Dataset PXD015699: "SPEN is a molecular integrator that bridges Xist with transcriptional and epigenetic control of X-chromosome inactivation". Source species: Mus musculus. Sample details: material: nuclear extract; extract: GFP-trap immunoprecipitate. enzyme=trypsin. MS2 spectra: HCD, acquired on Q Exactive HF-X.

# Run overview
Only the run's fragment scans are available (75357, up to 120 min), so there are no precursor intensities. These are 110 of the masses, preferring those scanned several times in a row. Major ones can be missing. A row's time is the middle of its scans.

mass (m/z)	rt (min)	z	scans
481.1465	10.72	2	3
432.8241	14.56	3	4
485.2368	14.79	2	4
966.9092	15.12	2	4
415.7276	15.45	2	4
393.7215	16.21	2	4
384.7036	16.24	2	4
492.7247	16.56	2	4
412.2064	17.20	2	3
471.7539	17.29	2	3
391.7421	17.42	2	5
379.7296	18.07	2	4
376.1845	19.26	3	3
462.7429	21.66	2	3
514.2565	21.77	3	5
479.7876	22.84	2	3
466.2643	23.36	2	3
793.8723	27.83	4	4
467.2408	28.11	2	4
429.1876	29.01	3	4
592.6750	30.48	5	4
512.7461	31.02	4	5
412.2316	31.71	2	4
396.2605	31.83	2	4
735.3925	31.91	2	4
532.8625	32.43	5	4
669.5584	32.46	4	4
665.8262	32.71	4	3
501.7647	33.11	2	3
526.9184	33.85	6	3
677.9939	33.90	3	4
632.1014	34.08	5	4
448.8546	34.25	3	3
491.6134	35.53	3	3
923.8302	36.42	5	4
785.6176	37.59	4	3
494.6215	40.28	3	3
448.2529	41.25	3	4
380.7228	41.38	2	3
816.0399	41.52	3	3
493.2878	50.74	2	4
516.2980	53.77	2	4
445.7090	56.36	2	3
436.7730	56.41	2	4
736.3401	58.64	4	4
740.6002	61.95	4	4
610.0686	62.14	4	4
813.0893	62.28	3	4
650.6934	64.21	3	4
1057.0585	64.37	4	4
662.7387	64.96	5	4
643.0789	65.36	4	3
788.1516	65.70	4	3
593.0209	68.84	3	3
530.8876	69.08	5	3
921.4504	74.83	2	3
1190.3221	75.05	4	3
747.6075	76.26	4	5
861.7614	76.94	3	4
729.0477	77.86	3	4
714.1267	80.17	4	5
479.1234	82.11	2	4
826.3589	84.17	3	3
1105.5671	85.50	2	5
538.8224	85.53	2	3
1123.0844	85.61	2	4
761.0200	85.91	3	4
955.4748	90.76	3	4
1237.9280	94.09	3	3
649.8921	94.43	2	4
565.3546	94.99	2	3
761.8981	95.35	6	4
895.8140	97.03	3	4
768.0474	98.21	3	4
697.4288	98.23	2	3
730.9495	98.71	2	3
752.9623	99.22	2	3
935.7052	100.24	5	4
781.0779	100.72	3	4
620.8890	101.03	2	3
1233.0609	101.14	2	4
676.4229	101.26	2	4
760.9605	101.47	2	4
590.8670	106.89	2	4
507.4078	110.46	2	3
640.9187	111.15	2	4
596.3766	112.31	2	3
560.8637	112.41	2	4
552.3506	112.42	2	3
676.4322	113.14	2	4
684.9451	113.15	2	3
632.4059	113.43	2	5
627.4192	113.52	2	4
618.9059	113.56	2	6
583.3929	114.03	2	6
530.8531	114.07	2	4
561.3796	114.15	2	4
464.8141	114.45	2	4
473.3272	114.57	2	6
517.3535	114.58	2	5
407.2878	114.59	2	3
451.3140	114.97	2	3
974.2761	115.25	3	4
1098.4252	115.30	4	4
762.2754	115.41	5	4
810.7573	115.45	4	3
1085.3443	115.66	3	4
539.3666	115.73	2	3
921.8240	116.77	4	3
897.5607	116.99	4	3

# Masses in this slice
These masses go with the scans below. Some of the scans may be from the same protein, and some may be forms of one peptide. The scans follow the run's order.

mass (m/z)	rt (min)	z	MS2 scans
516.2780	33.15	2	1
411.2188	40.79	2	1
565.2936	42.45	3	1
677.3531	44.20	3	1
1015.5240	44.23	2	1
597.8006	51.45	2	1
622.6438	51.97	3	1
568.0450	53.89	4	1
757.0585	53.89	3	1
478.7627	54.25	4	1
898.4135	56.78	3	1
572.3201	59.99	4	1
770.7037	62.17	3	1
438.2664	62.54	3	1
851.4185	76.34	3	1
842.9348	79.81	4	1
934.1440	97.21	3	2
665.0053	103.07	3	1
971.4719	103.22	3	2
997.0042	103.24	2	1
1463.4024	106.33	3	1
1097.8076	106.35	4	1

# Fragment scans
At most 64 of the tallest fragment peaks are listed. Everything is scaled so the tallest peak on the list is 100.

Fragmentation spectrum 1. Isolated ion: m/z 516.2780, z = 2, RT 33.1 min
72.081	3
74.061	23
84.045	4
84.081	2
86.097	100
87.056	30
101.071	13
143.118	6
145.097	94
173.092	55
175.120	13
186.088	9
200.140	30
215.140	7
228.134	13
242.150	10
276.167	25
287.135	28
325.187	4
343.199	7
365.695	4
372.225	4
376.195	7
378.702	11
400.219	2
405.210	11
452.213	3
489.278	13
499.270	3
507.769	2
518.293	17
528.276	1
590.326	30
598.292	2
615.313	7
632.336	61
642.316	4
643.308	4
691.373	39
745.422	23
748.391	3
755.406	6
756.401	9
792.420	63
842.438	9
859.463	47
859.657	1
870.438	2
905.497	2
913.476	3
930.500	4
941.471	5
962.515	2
Proposed peptide: TANINLETR
P(correct): 99%
Source protein: Cleavage and polyadenylation specificity factor subunit 3 (Cpsf3, Q9QXK7)
Interpreted peaks: 74.061 = a1+, 84.045 = imm(E-H2O), 86.097 = imm(L/I), 87.056 = imm(N), 145.097 = a2+, 173.092 = b2+, 175.120 = y1+, 186.088 = int. AN, 200.140 = int. NI-CO, 228.134 = int. NI, 276.167 = y2+, 287.135 = b3+, 372.225 = a4+, 400.219 = b4+, 405.210 = y3+, 507.769 = precursor-NH3++, 518.293 = y4+, 615.313 = y5-NH3+, 632.336 = y5+, 745.422 = y6+, 842.438 = y7-NH3+, 859.463 = y7+, 913.476 = y8-NH3+, 930.500 = y8+

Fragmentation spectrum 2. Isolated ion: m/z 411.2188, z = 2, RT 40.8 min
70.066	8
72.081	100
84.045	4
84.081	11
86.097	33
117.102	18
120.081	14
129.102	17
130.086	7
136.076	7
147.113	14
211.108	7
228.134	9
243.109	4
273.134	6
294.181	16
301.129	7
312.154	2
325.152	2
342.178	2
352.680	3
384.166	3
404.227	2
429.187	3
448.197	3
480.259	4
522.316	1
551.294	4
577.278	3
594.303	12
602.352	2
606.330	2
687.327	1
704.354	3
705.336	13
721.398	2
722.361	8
Proposed peptide: VQTSRCK
P(correct): 90%
Source protein: Oogenesin-1 (Oog1, E9Q5G7)
Interpreted peaks: 72.081 = imm(V), 84.045 = imm(Q-NH3), 84.081 = imm(K-NH3), 129.102 = y1-H2O+, 130.086 = y1-NH3+, 147.113 = y1+, 211.108 = b2-NH3+, 228.134 = b2+, 312.154 = b3-NH3+, 352.680 = y6-H2O++, 448.197 = int. TSRC, 577.278 = y5-NH3+, 594.303 = y5+, 704.354 = y6-H2O+, 705.336 = y6-NH3+, 722.361 = y6+

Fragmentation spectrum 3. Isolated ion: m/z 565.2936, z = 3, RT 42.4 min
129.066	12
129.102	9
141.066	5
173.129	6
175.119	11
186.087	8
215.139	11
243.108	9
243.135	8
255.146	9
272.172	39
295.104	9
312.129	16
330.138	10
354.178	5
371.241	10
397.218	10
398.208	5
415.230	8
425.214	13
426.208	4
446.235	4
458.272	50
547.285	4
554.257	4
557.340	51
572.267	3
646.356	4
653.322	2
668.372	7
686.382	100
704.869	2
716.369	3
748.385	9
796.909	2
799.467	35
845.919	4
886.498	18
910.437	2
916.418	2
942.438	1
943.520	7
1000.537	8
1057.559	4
Proposed peptide: TPSSFRQPFVTPSSR
P(correct): 90%
Source protein: Nuclear pore complex protein Nup107 (Nup107, Q8BH74)
Interpreted peaks: 175.119 = y1+, 397.218 = y7++, 446.235 = y4+, 547.285 = y5+, 646.356 = y6+, 704.869 = y12++, 748.385 = y13++, 796.909 = y14++, 1000.537 = y9-H2O+
Likely interfering peptide: AGGGSIEVSVPR [z=2] - 129.066 = b2+, 186.087 = b3+, 243.108 = b4+, 272.172 = y2+, 330.138 = b5+, 371.241 = y3+, 458.272 = y4+, 557.340 = y5+, 572.267 = b7+, 686.382 = y6+, 799.467 = y7+, 886.498 = y8+, 943.520 = y9+, 1057.559 = y11+

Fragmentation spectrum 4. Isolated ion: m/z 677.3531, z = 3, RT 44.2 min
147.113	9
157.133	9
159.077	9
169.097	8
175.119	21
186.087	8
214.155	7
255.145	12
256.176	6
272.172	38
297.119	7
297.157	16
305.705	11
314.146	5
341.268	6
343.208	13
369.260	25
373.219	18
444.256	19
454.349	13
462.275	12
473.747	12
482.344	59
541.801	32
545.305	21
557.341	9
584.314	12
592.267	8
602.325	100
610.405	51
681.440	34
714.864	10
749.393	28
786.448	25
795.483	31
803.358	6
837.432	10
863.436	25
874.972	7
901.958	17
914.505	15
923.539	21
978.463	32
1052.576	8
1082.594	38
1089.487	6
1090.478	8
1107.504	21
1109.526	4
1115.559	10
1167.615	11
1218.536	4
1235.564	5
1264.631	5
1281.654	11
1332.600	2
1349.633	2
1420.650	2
Proposed peptide: RVLIQANQEDNFGTATPR
P(correct): 99%
Source protein: Nuclear pore complex protein Nup107 (Nup107, Q8BH74)
Interpreted peaks: 159.077 = int. GT, 175.119 = y1+, 186.087 = int. AN, 255.145 = y2-NH3+, 256.176 = b2+, 272.172 = y2+, 305.705 = b5++, 314.146 = int. QAN, 341.268 = a3+, 369.260 = b3+, 373.219 = y3+, 444.256 = y4+, 454.349 = a4+, 462.275 = b8++, 482.344 = b4+, 545.305 = y5+, 584.314 = b10++, 602.325 = y6+, 610.405 = b5+, 681.440 = b6+, 714.864 = b12++, 749.393 = y7+, 795.483 = b7+, 863.436 = y8+, 923.539 = b8+, 978.463 = y9+, 1052.576 = b9+, 1089.487 = y10-H2O+, 1090.478 = y10-NH3+, 1107.504 = y10+, 1167.615 = b10+, 1218.536 = y11-NH3+, 1235.564 = y11+, 1264.631 = b11-NH3+, 1281.654 = b11+, 1420.650 = y13+

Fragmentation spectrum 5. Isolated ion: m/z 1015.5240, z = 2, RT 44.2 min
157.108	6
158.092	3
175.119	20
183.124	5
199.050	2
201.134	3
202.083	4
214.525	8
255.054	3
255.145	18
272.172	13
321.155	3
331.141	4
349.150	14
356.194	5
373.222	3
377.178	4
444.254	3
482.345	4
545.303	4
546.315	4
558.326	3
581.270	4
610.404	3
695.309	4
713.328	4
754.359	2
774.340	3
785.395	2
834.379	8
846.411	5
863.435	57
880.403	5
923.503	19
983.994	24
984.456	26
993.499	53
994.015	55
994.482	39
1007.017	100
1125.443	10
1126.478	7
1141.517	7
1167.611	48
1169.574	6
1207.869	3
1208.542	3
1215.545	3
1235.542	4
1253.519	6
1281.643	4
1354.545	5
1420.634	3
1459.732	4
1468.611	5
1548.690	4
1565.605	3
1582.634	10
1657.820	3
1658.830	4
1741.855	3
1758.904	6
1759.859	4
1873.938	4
The same neutral mass as scan 4, in a different charge state and at about the same time. The peaks in common include that scan's b11+, y1+, y2+, y3+, y4+, y5+, y8+ and y13+.
Proposed peptide: RVLIQANQEDNFGTATPR
P(correct): 99%
Source protein: Nuclear pore complex protein Nup107 (Nup107, Q8BH74)
Interpreted peaks: 157.108 = y1-H2O+, 158.092 = y1-NH3+, 175.119 = y1+, 255.145 = y2-NH3+, 272.172 = y2+, 356.194 = y3-NH3+, 373.222 = y3+, 444.254 = y4+, 482.345 = b4+, 545.303 = y5+, 610.404 = b5+, 785.395 = b14-NH3++, 846.411 = y8-NH3+, 863.435 = y8+, 1007.017 = precursor-NH3++, 1167.611 = b10+, 1281.643 = b11+, 1420.634 = y13+, 1548.690 = y14+, 1657.820 = b15+, 1658.830 = b15+ iso1, 1741.855 = b16-NH3+, 1873.938 = y17+

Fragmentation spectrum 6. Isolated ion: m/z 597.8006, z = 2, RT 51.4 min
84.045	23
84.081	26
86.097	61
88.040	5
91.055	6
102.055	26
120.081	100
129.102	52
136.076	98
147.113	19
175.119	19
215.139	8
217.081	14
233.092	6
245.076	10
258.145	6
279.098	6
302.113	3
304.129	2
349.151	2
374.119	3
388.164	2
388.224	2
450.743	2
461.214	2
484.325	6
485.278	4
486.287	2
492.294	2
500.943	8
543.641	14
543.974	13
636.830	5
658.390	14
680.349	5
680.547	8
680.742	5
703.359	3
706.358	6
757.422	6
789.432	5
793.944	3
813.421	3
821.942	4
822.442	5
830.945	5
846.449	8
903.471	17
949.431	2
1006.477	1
Proposed peptide: SGFGGMSSPVIR
P(correct): 99%
Source protein: Nuclear pore complex protein Nup107 (Nup107, Q8BH74)
Interpreted peaks: 86.097 = imm(L/I), 120.081 = imm(F), 175.119 = y1+, 349.151 = b4+, 388.164 = b5-H2O+, 484.325 = y4+, 658.390 = y6+, 789.432 = y7+, 846.449 = y8+, 903.471 = y9+

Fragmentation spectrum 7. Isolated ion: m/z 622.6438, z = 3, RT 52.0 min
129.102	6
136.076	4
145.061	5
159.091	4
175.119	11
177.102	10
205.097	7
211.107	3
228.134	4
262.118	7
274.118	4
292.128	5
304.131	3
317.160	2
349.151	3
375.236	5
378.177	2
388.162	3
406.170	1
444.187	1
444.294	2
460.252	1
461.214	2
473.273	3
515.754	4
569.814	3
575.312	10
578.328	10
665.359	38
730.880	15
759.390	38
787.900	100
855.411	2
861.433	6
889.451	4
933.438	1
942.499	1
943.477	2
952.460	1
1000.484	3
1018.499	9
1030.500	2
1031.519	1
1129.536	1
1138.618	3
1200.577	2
Proposed peptide: SGFGGMSSPVIRDAEVTR
P(correct): 99%
Source protein: Nuclear pore complex protein Nup107 (Nup107, Q8BH74)
Interpreted peaks: 145.061 = b2+, 175.119 = y1+, 177.102 = int. GF-CO, 205.097 = int. GF, 262.118 = int. GFG, 274.118 = b3-H2O+, 292.128 = b3+, 349.151 = b4+, 375.236 = y3+, 378.177 = a5+, 388.162 = b5-H2O+, 406.170 = b5+, 569.814 = y10-NH3++, 575.312 = y5+, 578.328 = y10++, 665.359 = y12++, 730.880 = y13++, 759.390 = y14++, 787.900 = y15++, 861.433 = y16++, 942.499 = y8-NH3+, 1138.618 = y10-NH3+

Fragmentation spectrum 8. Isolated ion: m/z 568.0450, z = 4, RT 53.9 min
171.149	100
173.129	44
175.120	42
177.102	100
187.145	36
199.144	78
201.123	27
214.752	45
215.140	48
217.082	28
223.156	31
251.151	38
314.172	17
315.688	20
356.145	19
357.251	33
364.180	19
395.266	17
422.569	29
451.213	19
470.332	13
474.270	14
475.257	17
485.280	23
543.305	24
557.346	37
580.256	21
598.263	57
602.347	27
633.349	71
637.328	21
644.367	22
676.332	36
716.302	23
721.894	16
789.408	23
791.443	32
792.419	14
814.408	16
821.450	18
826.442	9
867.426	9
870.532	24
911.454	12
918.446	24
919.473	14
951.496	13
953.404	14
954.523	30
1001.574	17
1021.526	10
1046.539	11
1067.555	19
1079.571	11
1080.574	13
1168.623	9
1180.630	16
Proposed peptide: HIMSEPEEITTMSGQKLPLK
P(correct): 90%
Source protein: Cleavage and polyadenylation specificity factor subunit 3 (Cpsf3, Q9QXK7)
Interpreted peaks: 223.156 = a2+, 251.151 = b2+, 356.145 = int. EPE, 357.251 = y3+, 364.180 = b3-H2O+, 451.213 = b4-H2O+, 470.332 = y4+, 543.305 = y10-NH3++, 580.256 = b5-H2O+, 598.263 = b5+, 602.347 = y11++, 870.532 = y8+, 953.404 = b8+, 1001.574 = y9+
Likely interfering peptide: LAEALYIADR [z=2] - 175.120 = y1+, 314.172 = b3+, 474.270 = y4+, 637.328 = y5+, 821.450 = y7+, 1021.526 = y9+

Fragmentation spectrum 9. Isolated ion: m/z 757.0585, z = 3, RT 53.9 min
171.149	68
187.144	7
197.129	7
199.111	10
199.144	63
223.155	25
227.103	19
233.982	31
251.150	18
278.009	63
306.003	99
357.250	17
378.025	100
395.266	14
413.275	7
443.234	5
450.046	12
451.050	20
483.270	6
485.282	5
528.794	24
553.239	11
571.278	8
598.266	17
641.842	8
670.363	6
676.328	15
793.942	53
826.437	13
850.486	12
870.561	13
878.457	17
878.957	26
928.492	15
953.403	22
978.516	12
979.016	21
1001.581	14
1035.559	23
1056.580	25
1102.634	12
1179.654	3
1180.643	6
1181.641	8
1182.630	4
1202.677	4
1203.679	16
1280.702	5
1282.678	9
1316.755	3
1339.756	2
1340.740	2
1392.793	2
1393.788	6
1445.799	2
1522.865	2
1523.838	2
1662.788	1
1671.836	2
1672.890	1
Same neutral mass as scan 8, in a different charge state and at about the same time. Recurring here: scan 8's b2+, b5+, b8+, y3+ and y9+.
Proposed peptide: HIMSEPEEITTMSGQKLPLK
P(correct): 90%
Source protein: Cleavage and polyadenylation specificity factor subunit 3 (Cpsf3, Q9QXK7)
Interpreted peaks: 223.155 = a2+, 251.150 = b2+, 357.250 = y3+, 598.266 = b5+, 953.403 = b8+, 1001.581 = y9+, 1102.634 = y10+, 1203.679 = y11+, 1316.755 = y12+, 1445.799 = y13+

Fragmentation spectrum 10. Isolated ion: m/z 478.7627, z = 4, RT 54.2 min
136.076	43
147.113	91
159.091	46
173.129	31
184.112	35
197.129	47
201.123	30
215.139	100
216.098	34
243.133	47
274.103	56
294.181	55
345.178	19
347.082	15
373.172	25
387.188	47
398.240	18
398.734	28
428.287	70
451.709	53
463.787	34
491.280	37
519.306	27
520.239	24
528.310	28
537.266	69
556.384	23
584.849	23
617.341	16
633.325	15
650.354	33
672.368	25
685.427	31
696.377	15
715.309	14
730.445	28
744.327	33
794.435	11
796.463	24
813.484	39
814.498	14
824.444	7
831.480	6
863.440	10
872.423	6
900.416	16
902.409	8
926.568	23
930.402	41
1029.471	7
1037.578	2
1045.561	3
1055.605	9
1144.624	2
Proposed peptide: LTGDVEELEIQEKPALK
P(correct): 99%
Source protein: Cleavage and polyadenylation specificity factor subunit 3 (Cpsf3, Q9QXK7)
Interpreted peaks: 147.113 = y1+, 197.129 = b2-H2O+, 215.139 = b2+, 243.133 = int. EL, 274.103 = int. TGD, 373.172 = int. TGDV, 387.188 = b4+, 398.240 = y7-H2O++, 398.734 = y7-NH3++, 428.287 = y4+, 463.787 = y8++, 519.306 = y9-H2O++, 528.310 = y9++, 556.384 = y5+, 584.849 = y10++, 685.427 = y6+, 796.463 = y7-NH3+, 813.484 = y7+, 926.568 = y8+, 1055.605 = y9+

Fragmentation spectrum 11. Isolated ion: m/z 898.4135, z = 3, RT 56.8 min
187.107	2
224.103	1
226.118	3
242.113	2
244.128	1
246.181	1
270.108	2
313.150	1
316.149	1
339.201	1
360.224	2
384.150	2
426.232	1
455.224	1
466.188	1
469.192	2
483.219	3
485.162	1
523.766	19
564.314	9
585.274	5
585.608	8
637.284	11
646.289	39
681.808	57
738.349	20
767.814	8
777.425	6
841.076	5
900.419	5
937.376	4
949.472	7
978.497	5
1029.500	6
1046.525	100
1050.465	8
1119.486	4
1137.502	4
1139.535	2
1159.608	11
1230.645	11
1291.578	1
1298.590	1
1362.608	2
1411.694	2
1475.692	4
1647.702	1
Proposed peptide: FDCTENGLPSVCMHLTLCFSYKGK
P(correct): 40%
Source protein: Integrin alpha-4 (Itga4, Q00651), if the peptide is right
Interpreted peaks: 187.107 = y2-NH3+, 523.766 = y9++, 564.314 = y5-H2O+, 1029.500 = y9-NH3+, 1046.525 = y9+, 1159.608 = y10+

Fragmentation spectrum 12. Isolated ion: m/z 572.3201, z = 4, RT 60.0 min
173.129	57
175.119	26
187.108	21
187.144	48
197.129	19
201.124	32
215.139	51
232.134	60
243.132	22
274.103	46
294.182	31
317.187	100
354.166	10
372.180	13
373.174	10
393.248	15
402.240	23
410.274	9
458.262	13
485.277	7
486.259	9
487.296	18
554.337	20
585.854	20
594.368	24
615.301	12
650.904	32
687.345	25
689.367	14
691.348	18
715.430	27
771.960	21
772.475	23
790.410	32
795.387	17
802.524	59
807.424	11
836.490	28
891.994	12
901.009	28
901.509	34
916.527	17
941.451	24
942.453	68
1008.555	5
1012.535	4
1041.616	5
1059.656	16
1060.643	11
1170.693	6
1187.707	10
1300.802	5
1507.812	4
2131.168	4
Compared with scan 10, this peptide measures about 374.23 Da heavier. Shared peaks include that scan's b2+. Moved by the same mass, divided by the ion's charge: scan 10's y4+ to 802.524 (y7+ here), y6+ to 1059.656 (y9+ here), y7+ to 1187.707 (y10+ here), y8+ to 1300.802 (y11+ here), y8++ to 650.904 (y11++ here).
Proposed peptide: LTGDVEELEIQEKPALKVFK
P(correct): 99%
Source protein: Cleavage and polyadenylation specificity factor subunit 3 (Cpsf3, Q9QXK7)
Interpreted peaks: 187.144 = a2+, 197.129 = y3++, 215.139 = b2+, 274.103 = int. TGD, 294.182 = y2+, 354.166 = int. EEL-H2O, 372.180 = int. EEL, 373.174 = int. TGDV, 393.248 = y3+, 410.274 = int. KPAL, 458.262 = a5+, 486.259 = b5+, 585.854 = y10-NH3++, 594.368 = y10++, 615.301 = b6+, 650.904 = y11++, 715.430 = y12++, 771.960 = y13++, 802.524 = y7+, 836.490 = y14++, 891.994 = y15-H2O++, 901.009 = y15++, 901.509 = y15++ iso1, 1059.656 = y9+, 1170.693 = y10-NH3+, 1187.707 = y10+, 1300.802 = y11+

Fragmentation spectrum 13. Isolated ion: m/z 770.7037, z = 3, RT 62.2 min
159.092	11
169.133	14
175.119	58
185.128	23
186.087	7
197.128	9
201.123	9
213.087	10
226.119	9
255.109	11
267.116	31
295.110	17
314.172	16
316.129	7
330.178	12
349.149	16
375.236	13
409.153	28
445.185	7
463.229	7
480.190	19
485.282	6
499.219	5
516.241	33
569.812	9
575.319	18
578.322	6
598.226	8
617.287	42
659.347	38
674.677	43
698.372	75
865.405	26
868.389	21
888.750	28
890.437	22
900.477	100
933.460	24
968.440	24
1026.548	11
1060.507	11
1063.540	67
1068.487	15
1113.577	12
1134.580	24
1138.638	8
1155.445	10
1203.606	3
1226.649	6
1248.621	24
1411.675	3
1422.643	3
Against scan 7, this peptide measures about 444.18 Da heavier. Shared peaks include scan 7's y1+, y3+, y5+ and y10++.
Proposed peptide: (ac)-MDRSGFGGMSSPVIRDAEVTR
P(correct): 90%
Source protein: Nuclear pore complex protein Nup107 (Nup107, Q8BH74)
Interpreted peaks: 175.119 = y1+, 349.149 = int. SGFG, 375.236 = y3+, 445.185 = b3+, 569.812 = y10-NH3++, 575.319 = y5+, 578.322 = y10++, 674.677 = y19+++, 868.389 = b16++, 933.460 = y18++, 968.440 = b18++, 1060.507 = y20-NH3++, 1068.487 = b20++, 1138.638 = y10-NH3+, 1155.445 = b11+
Likely interfering peptide: ALELSGTAVPPDLEK [z=2] - 185.128 = b2+, 314.172 = b3+, 698.372 = y6+, 1026.548 = y10+, 1113.577 = y11+

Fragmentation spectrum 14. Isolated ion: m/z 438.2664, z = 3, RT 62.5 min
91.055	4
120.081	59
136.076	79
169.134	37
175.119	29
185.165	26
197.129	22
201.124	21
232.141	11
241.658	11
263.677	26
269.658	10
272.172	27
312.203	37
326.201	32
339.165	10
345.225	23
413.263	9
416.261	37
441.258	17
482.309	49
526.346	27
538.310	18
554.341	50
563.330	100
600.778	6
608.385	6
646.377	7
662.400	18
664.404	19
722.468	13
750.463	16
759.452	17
Proposed peptide: GGRGLIPVFALGR
P(correct): 99%
Source protein: Cleavage and polyadenylation specificity factor subunit 3 (Cpsf3, Q9QXK7)
Interpreted peaks: 120.081 = imm(F), 169.134 = int. PV-CO, 175.119 = y1+, 197.129 = int. PV, 232.141 = y2+, 326.201 = b7++, 345.225 = y3+, 413.263 = a5+, 416.261 = y4+, 441.258 = b5+, 526.346 = a6+, 554.341 = b6+, 563.330 = y5+, 662.400 = y6+, 722.468 = a8+, 750.463 = b8+, 759.452 = y7+

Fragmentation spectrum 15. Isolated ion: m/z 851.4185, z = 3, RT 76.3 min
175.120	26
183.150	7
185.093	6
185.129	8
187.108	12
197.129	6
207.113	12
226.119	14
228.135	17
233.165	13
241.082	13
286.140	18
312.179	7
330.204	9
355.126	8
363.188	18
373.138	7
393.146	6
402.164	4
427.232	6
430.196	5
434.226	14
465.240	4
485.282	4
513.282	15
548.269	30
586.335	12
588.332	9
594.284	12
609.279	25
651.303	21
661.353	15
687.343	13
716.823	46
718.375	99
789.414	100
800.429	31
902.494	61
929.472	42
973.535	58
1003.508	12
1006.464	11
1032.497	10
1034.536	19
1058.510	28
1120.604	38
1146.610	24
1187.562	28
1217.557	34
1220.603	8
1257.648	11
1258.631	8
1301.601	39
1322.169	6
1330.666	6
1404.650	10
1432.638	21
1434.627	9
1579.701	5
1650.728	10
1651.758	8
Proposed peptide: DRIQSSLEEENMFAIAGINASEK
P(correct): 99%
Source protein: Nuclear pore complex protein Nup107 (Nup107, Q8BH74)
Interpreted peaks: 185.129 = int. AI, 228.135 = int. IN, 355.126 = int. EEN-H2O, 363.188 = y3+, 373.138 = int. EEN, 402.164 = int. NASE, 434.226 = y4+, 465.240 = b8++, 485.282 = a4+, 513.282 = b4+, 548.269 = y5+, 594.284 = b10++, 651.303 = b11++, 661.353 = y6+, 687.343 = b6+, 716.823 = b12++, 718.375 = y7+, 789.414 = y8+, 800.429 = b7+, 902.494 = y9+, 929.472 = b8+, 973.535 = y10+, 1058.510 = b9+, 1120.604 = y11+, 1187.562 = b10+, 1301.601 = b11+, 1404.650 = a12+, 1432.638 = b12+, 1579.701 = b13+

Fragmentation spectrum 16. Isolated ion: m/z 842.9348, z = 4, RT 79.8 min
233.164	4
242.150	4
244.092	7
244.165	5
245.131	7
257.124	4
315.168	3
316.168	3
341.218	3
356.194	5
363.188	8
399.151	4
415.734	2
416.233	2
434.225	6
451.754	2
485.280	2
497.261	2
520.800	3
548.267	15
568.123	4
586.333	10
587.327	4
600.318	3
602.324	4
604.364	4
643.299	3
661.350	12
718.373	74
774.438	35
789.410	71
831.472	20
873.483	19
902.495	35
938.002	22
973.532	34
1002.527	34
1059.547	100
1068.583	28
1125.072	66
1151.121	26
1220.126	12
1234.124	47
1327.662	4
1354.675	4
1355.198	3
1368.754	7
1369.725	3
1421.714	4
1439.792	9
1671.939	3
Against scan 15, the neutral mass is about 816.48 Da heavier. Shared peaks include that scan's y3+, y4+, y5+, y6+, y7+, y8+, y9+ and y10+. Shifted by that mass, divided by the ion's charge: scan 15's b8++ to 873.483 (b15++ here), b10++ to 1002.527 (b17++ here), b11++ to 1059.547 (b18++ here), b12++ to 1125.072 (b19++ here).
Proposed peptide: LLASLYRDRIQSSLEEENMFAIAGINASEK
P(correct): 90%
Source protein: Nuclear pore complex protein Nup107 (Nup107, Q8BH74)
Interpreted peaks: 242.150 = int. IQ, 244.092 = int. EN, 356.194 = int. AGIN, 363.188 = y3+, 434.225 = y4+, 451.754 = y9++, 485.280 = int. RIQS, 548.267 = y5+, 661.350 = y6+, 718.373 = y7+, 789.410 = y8+, 873.483 = b15++, 902.495 = y9+, 938.002 = b16++, 973.532 = y10+, 1002.527 = b17++, 1059.547 = b18++, 1125.072 = b19++, 1234.124 = b21++

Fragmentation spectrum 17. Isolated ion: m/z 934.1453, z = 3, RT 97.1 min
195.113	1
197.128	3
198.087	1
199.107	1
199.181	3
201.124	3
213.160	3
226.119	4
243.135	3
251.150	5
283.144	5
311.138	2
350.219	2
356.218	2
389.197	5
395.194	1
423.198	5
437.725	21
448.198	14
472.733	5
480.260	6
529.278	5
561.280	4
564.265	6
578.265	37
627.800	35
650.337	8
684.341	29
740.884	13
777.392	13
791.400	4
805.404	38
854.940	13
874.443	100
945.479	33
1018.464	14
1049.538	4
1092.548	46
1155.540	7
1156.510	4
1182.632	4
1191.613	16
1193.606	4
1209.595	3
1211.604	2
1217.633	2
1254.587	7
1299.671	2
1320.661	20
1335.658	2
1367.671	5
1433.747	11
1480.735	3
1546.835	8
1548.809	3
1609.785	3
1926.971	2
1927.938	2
Proposed peptide: YFHLNDDLHVLIEVFAPPAEAYAR
P(correct): 99%
Source protein: KH domain-containing, RNA-binding, signal transduction-associated protein 3 (Khdrbs3, Q9R226)
Interpreted peaks: 195.113 = int. PP, 213.160 = int. VL, 243.135 = int. IE, 251.150 = int. HL, 283.144 = a2+, 311.138 = b2+, 350.219 = int. LHV, 356.218 = int. LIE, 389.197 = y7++, 395.194 = int. PPAE, 437.725 = y8++, 448.198 = b3+, 480.260 = y4+, 561.280 = b4+, 578.265 = b9++, 627.800 = b10++, 684.341 = b11++, 740.884 = b12++, 777.392 = y7+, 805.404 = b13++, 854.940 = b14++, 874.443 = y8+, 945.479 = y9+, 1018.464 = b8+, 1092.548 = y10+, 1155.540 = b9+, 1191.613 = y11+, 1254.587 = b10+, 1320.661 = y12+, 1367.671 = b11+, 1433.747 = y13+, 1546.835 = y14+, 1609.785 = b13+, 1926.971 = b16+

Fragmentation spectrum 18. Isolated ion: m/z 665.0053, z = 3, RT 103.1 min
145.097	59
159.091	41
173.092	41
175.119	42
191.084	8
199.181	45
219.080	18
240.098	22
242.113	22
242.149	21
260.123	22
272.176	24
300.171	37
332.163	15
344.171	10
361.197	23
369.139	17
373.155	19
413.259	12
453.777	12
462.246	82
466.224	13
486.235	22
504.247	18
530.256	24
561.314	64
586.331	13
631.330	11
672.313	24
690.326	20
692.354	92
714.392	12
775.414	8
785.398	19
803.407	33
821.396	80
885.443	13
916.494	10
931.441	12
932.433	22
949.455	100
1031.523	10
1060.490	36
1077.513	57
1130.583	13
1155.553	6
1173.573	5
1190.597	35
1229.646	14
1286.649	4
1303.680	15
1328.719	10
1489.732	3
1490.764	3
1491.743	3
Proposed peptide: TASMLWLLQQEMVTWR
P(correct): 99%
Source protein: Nuclear pore complex protein Nup107 (Nup107, Q8BH74)
Interpreted peaks: 145.097 = a2+, 159.091 = imm(W), 173.092 = b2+, 175.119 = y1+, 191.084 = int. SM-CO, 219.080 = int. SM, 242.113 = b3-H2O+, 242.149 = int. LQ, 260.123 = b3+, 272.176 = int. LW-CO, 300.171 = int. LW, 332.163 = int. SML, 344.171 = y2-NH3+, 361.197 = y2+, 373.155 = b4-H2O+, 462.246 = y3+, 466.224 = y7-H2O++, 486.235 = b5-H2O+, 504.247 = b5+, 530.256 = y8-H2O++, 561.314 = y4+, 672.313 = b6-H2O+, 690.326 = b6+, 692.354 = y5+, 775.414 = a7+, 785.398 = b7-H2O+, 803.407 = b7+, 821.396 = y6+, 916.494 = b8+, 931.441 = y7-H2O+, 932.433 = y7-NH3+, 949.455 = y7+, 1060.490 = y8-NH3+, 1077.513 = y8+, 1173.573 = y9-NH3+, 1190.597 = y9+, 1286.649 = y10-NH3+, 1303.680 = y10+

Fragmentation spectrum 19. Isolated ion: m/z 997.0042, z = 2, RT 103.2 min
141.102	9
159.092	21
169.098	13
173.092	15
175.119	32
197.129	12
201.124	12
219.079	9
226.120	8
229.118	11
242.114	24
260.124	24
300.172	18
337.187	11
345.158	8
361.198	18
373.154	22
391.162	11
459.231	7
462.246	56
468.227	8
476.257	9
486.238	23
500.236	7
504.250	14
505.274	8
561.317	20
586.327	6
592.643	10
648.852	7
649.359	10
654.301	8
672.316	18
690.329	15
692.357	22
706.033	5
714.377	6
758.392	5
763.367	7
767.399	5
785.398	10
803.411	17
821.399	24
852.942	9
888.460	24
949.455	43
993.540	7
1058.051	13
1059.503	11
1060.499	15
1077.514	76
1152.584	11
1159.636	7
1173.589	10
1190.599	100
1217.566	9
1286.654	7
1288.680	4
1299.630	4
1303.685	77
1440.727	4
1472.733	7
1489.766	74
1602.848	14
Same neutral mass as scan 18, at another charge and at about the same time. Recurring here: that scan's y3+, y4+, y5+, y6+, y7+, y8+, y9+ and y10+.
Proposed peptide: TASMLWLLQQEMVTWR
P(correct): 99%
Source protein: Nuclear pore complex protein Nup107 (Nup107, Q8BH74)
Interpreted peaks: 159.092 = imm(W), 173.092 = b2+, 175.119 = y1+, 201.124 = int. VT, 219.079 = int. SM, 242.114 = b3-H2O+, 260.124 = b3+, 300.172 = int. LW, 361.198 = y2+, 373.154 = b4-H2O+, 391.162 = b4+, 462.246 = y3+, 476.257 = a5+, 486.238 = b5-H2O+, 504.250 = b5+, 561.317 = y4+, 672.316 = b6-H2O+, 690.329 = b6+, 692.357 = y5+, 785.398 = b7-H2O+, 803.411 = b7+, 821.399 = y6+, 949.455 = y7+, 1059.503 = y8-H2O+, 1060.499 = y8-NH3+, 1077.514 = y8+, 1190.599 = y9+, 1286.654 = y10-NH3+, 1303.685 = y10+, 1472.733 = y11-NH3+, 1489.766 = y11+, 1602.848 = y12+

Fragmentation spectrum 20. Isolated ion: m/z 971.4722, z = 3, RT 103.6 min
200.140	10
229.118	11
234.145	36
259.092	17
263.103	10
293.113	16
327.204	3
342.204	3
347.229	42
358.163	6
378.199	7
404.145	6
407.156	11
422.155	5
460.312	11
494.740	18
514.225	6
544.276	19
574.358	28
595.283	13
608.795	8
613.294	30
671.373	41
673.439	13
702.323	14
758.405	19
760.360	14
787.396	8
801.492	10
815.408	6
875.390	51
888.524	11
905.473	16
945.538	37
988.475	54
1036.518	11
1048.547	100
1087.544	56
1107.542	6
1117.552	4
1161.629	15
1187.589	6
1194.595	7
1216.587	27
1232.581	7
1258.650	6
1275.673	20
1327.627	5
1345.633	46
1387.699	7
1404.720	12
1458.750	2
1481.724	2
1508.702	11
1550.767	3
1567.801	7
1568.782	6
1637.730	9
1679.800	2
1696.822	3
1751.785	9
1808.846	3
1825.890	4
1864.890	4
Proposed peptide: HSSTTVFDLVEEYENICGSQVNILSK
P(correct): 99%
Source protein: Nuclear pore complex protein Nup107 (Nup107, Q8BH74)
Interpreted peaks: 229.118 = int. DL, 234.145 = y2+, 259.092 = int. EE, 263.103 = int. FD, 293.113 = int. EY, 327.204 = int. VNI, 342.204 = int. LVE, 347.229 = y3+, 358.163 = int. VEE, 404.145 = int. EEY-H2O, 407.156 = int. YEN, 422.155 = int. EEY, 460.312 = y4+, 494.740 = b9++, 514.225 = b5+, 544.276 = b10++, 574.358 = y5+, 595.283 = b6-H2O+, 608.795 = b11++, 613.294 = b6+, 760.360 = b7+, 801.492 = y7+, 875.390 = b8+, 888.524 = y8+, 945.538 = y9+, 988.475 = b9+, 1048.547 = y10+, 1087.544 = b10+, 1161.629 = y11+, 1216.587 = b11+, 1258.650 = y12-NH3+, 1275.673 = y12+, 1327.627 = b12-H2O+, 1345.633 = b12+, 1387.699 = y13-NH3+, 1404.720 = y13+, 1508.702 = b13+, 1550.767 = y14-NH3+, 1637.730 = b14+, 1679.800 = y15-NH3+, 1696.822 = y15+, 1751.785 = b15+, 1808.846 = y16-NH3+

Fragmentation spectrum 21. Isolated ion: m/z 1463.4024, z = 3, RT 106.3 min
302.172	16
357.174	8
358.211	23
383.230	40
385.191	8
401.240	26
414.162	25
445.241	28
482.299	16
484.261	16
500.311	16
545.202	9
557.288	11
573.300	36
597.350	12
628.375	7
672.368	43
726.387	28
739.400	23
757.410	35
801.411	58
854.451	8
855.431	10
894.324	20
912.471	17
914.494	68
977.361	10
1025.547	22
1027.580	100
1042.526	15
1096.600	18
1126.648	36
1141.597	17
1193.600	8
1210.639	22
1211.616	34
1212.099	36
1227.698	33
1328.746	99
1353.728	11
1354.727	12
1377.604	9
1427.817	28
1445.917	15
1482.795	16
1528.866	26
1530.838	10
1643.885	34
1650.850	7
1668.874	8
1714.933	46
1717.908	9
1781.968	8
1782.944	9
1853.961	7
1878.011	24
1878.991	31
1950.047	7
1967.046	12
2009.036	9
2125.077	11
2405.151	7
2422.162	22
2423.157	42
Proposed peptide: SITVVQEPGMVVLEWLANPSNDMYADTVTTVILEVQSNPK
P(correct): 99%
Source protein: Cleavage and polyadenylation specificity factor subunit 3 (Cpsf3, Q9QXK7)
Interpreted peaks: 302.172 = b3+, 358.211 = y3+, 383.230 = b4-H2O+, 385.191 = int. PGMV, 401.240 = b4+, 414.162 = int. PSND, 445.241 = y4+, 482.299 = b5-H2O+, 484.261 = int. PGMVV, 500.311 = b5+, 545.202 = int. PSNDM, 573.300 = y5+, 628.375 = b6+, 672.368 = y6+, 739.400 = b7-H2O+, 757.410 = b7+, 801.411 = y7+, 914.494 = y8+, 1027.580 = y9+, 1042.526 = b10+, 1126.648 = y10+, 1141.597 = b11+, 1227.698 = y11+, 1328.746 = y12+, 1427.817 = y13+, 1482.795 = b14+, 1528.866 = y14+, 1643.885 = y15+, 1650.850 = b15-H2O+, 1668.874 = b15+, 1714.933 = y16+, 1781.968 = b16+, 1878.011 = y17+, 1967.046 = b18+, 2009.036 = y18+, 2405.151 = y22-NH3+, 2422.162 = y22+, 2423.157 = y22+ iso1

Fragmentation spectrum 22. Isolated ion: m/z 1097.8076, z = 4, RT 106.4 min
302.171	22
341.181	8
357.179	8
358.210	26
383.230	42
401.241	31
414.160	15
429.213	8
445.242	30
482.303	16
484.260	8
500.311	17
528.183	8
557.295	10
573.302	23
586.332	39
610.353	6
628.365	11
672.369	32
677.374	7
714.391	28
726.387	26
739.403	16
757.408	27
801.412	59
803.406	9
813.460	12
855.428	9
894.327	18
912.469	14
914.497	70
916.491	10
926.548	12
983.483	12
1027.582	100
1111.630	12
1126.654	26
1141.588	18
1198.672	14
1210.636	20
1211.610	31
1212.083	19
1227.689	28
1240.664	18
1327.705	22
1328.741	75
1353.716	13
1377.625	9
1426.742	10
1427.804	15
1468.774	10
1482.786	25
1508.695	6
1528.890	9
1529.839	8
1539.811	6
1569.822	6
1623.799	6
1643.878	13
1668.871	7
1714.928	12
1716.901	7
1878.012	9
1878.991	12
Same neutral mass as scan 21, at another charge and at about the same time. The peaks in common include that scan's y9+, y10+, y11+, y12+, y13+, y15+, y16+ and y17+.
Proposed peptide: SITVVQEPGMVVLEWLANPSNDMYADTVTTVILEVQSNPK
P(correct): 99%
Source protein: Cleavage and polyadenylation specificity factor subunit 3 (Cpsf3, Q9QXK7)
Interpreted peaks: 302.171 = b3+, 341.181 = y3-NH3+, 357.179 = int. VQE, 358.210 = y3+, 383.230 = b4-H2O+, 401.241 = b4+, 414.160 = int. PSND, 429.213 = int. LEW, 445.242 = y4+, 482.303 = b5-H2O+, 484.260 = int. PGMVV, 500.311 = b5+, 573.302 = y5+, 610.353 = b6-H2O+, 628.365 = b6+, 672.369 = y6+, 739.403 = b7-H2O+, 757.408 = b7+, 801.412 = y7+, 914.497 = y8+, 1027.582 = y9+, 1126.654 = y10+, 1141.588 = b11+, 1211.610 = y22++, 1227.689 = y11+, 1240.664 = b12+, 1328.741 = y12+, 1427.804 = y13+, 1482.786 = b14+, 1643.878 = y15+, 1668.871 = b15+, 1714.928 = y16+, 1878.012 = y17+

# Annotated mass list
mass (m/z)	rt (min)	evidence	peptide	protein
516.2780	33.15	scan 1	TANINLETR	Cpsf3
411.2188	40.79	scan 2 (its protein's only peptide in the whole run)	VQTSRCK	Oog1 (rests on one peptide)
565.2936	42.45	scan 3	TPSSFRQPFVTPSSR	Nup107
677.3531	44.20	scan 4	RVLIQANQEDNFGTATPR	Nup107
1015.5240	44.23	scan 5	RVLIQANQEDNFGTATPR	Nup107
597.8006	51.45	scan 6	SGFGGMSSPVIR	Nup107
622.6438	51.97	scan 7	SGFGGMSSPVIRDAEVTR	Nup107
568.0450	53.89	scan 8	HIMSEPEEITTMSGQKLPLK	Cpsf3
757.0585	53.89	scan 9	HIMSEPEEITTMSGQKLPLK	Cpsf3
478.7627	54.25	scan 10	LTGDVEELEIQEKPALK	Cpsf3
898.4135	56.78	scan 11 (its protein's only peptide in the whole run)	FDCTENGLPSVCMHLTLCFSYKGK (only a guess)	Itga4, if the peptide is right (rests on one peptide)
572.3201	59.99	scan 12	LTGDVEELEIQEKPALKVFK	Cpsf3
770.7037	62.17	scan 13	(ac)-MDRSGFGGMSSPVIRDAEVTR	Nup107
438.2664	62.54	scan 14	GGRGLIPVFALGR	Cpsf3
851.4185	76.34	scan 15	DRIQSSLEEENMFAIAGINASEK	Nup107
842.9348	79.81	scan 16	LLASLYRDRIQSSLEEENMFAIAGINASEK	Nup107
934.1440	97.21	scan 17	YFHLNDDLHVLIEVFAPPAEAYAR	Khdrbs3
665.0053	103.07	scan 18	TASMLWLLQQEMVTWR	Nup107
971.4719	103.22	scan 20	HSSTTVFDLVEEYENICGSQVNILSK	Nup107
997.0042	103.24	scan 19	TASMLWLLQQEMVTWR	Nup107
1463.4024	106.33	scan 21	SITVVQEPGMVVLEWLANPSNDMYADTVTTVILEVQSNPK	Cpsf3
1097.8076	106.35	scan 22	SITVVQEPGMVVLEWLANPSNDMYADTVTTVILEVQSNPK	Cpsf3

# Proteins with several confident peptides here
- Scans 1, 8, 9, 10, 12, 14, 21 and 22: 6 peptides of Cleavage and polyadenylation specificity factor subunit 3 (Cpsf3, Q9QXK7). These scans cover residues 233-245, 366-385, 533-592 and 643-651 of its 684 residues.
- Scans 3, 4, 5, 6, 7, 13, 15, 16, 18, 19 and 20: 9 peptides of Nuclear pore complex protein Nup107 (Nup107, Q8BH74). These scans cover residues 1-21, 31-48, 55-69, 166-191 and 206-251 of its 926 residues.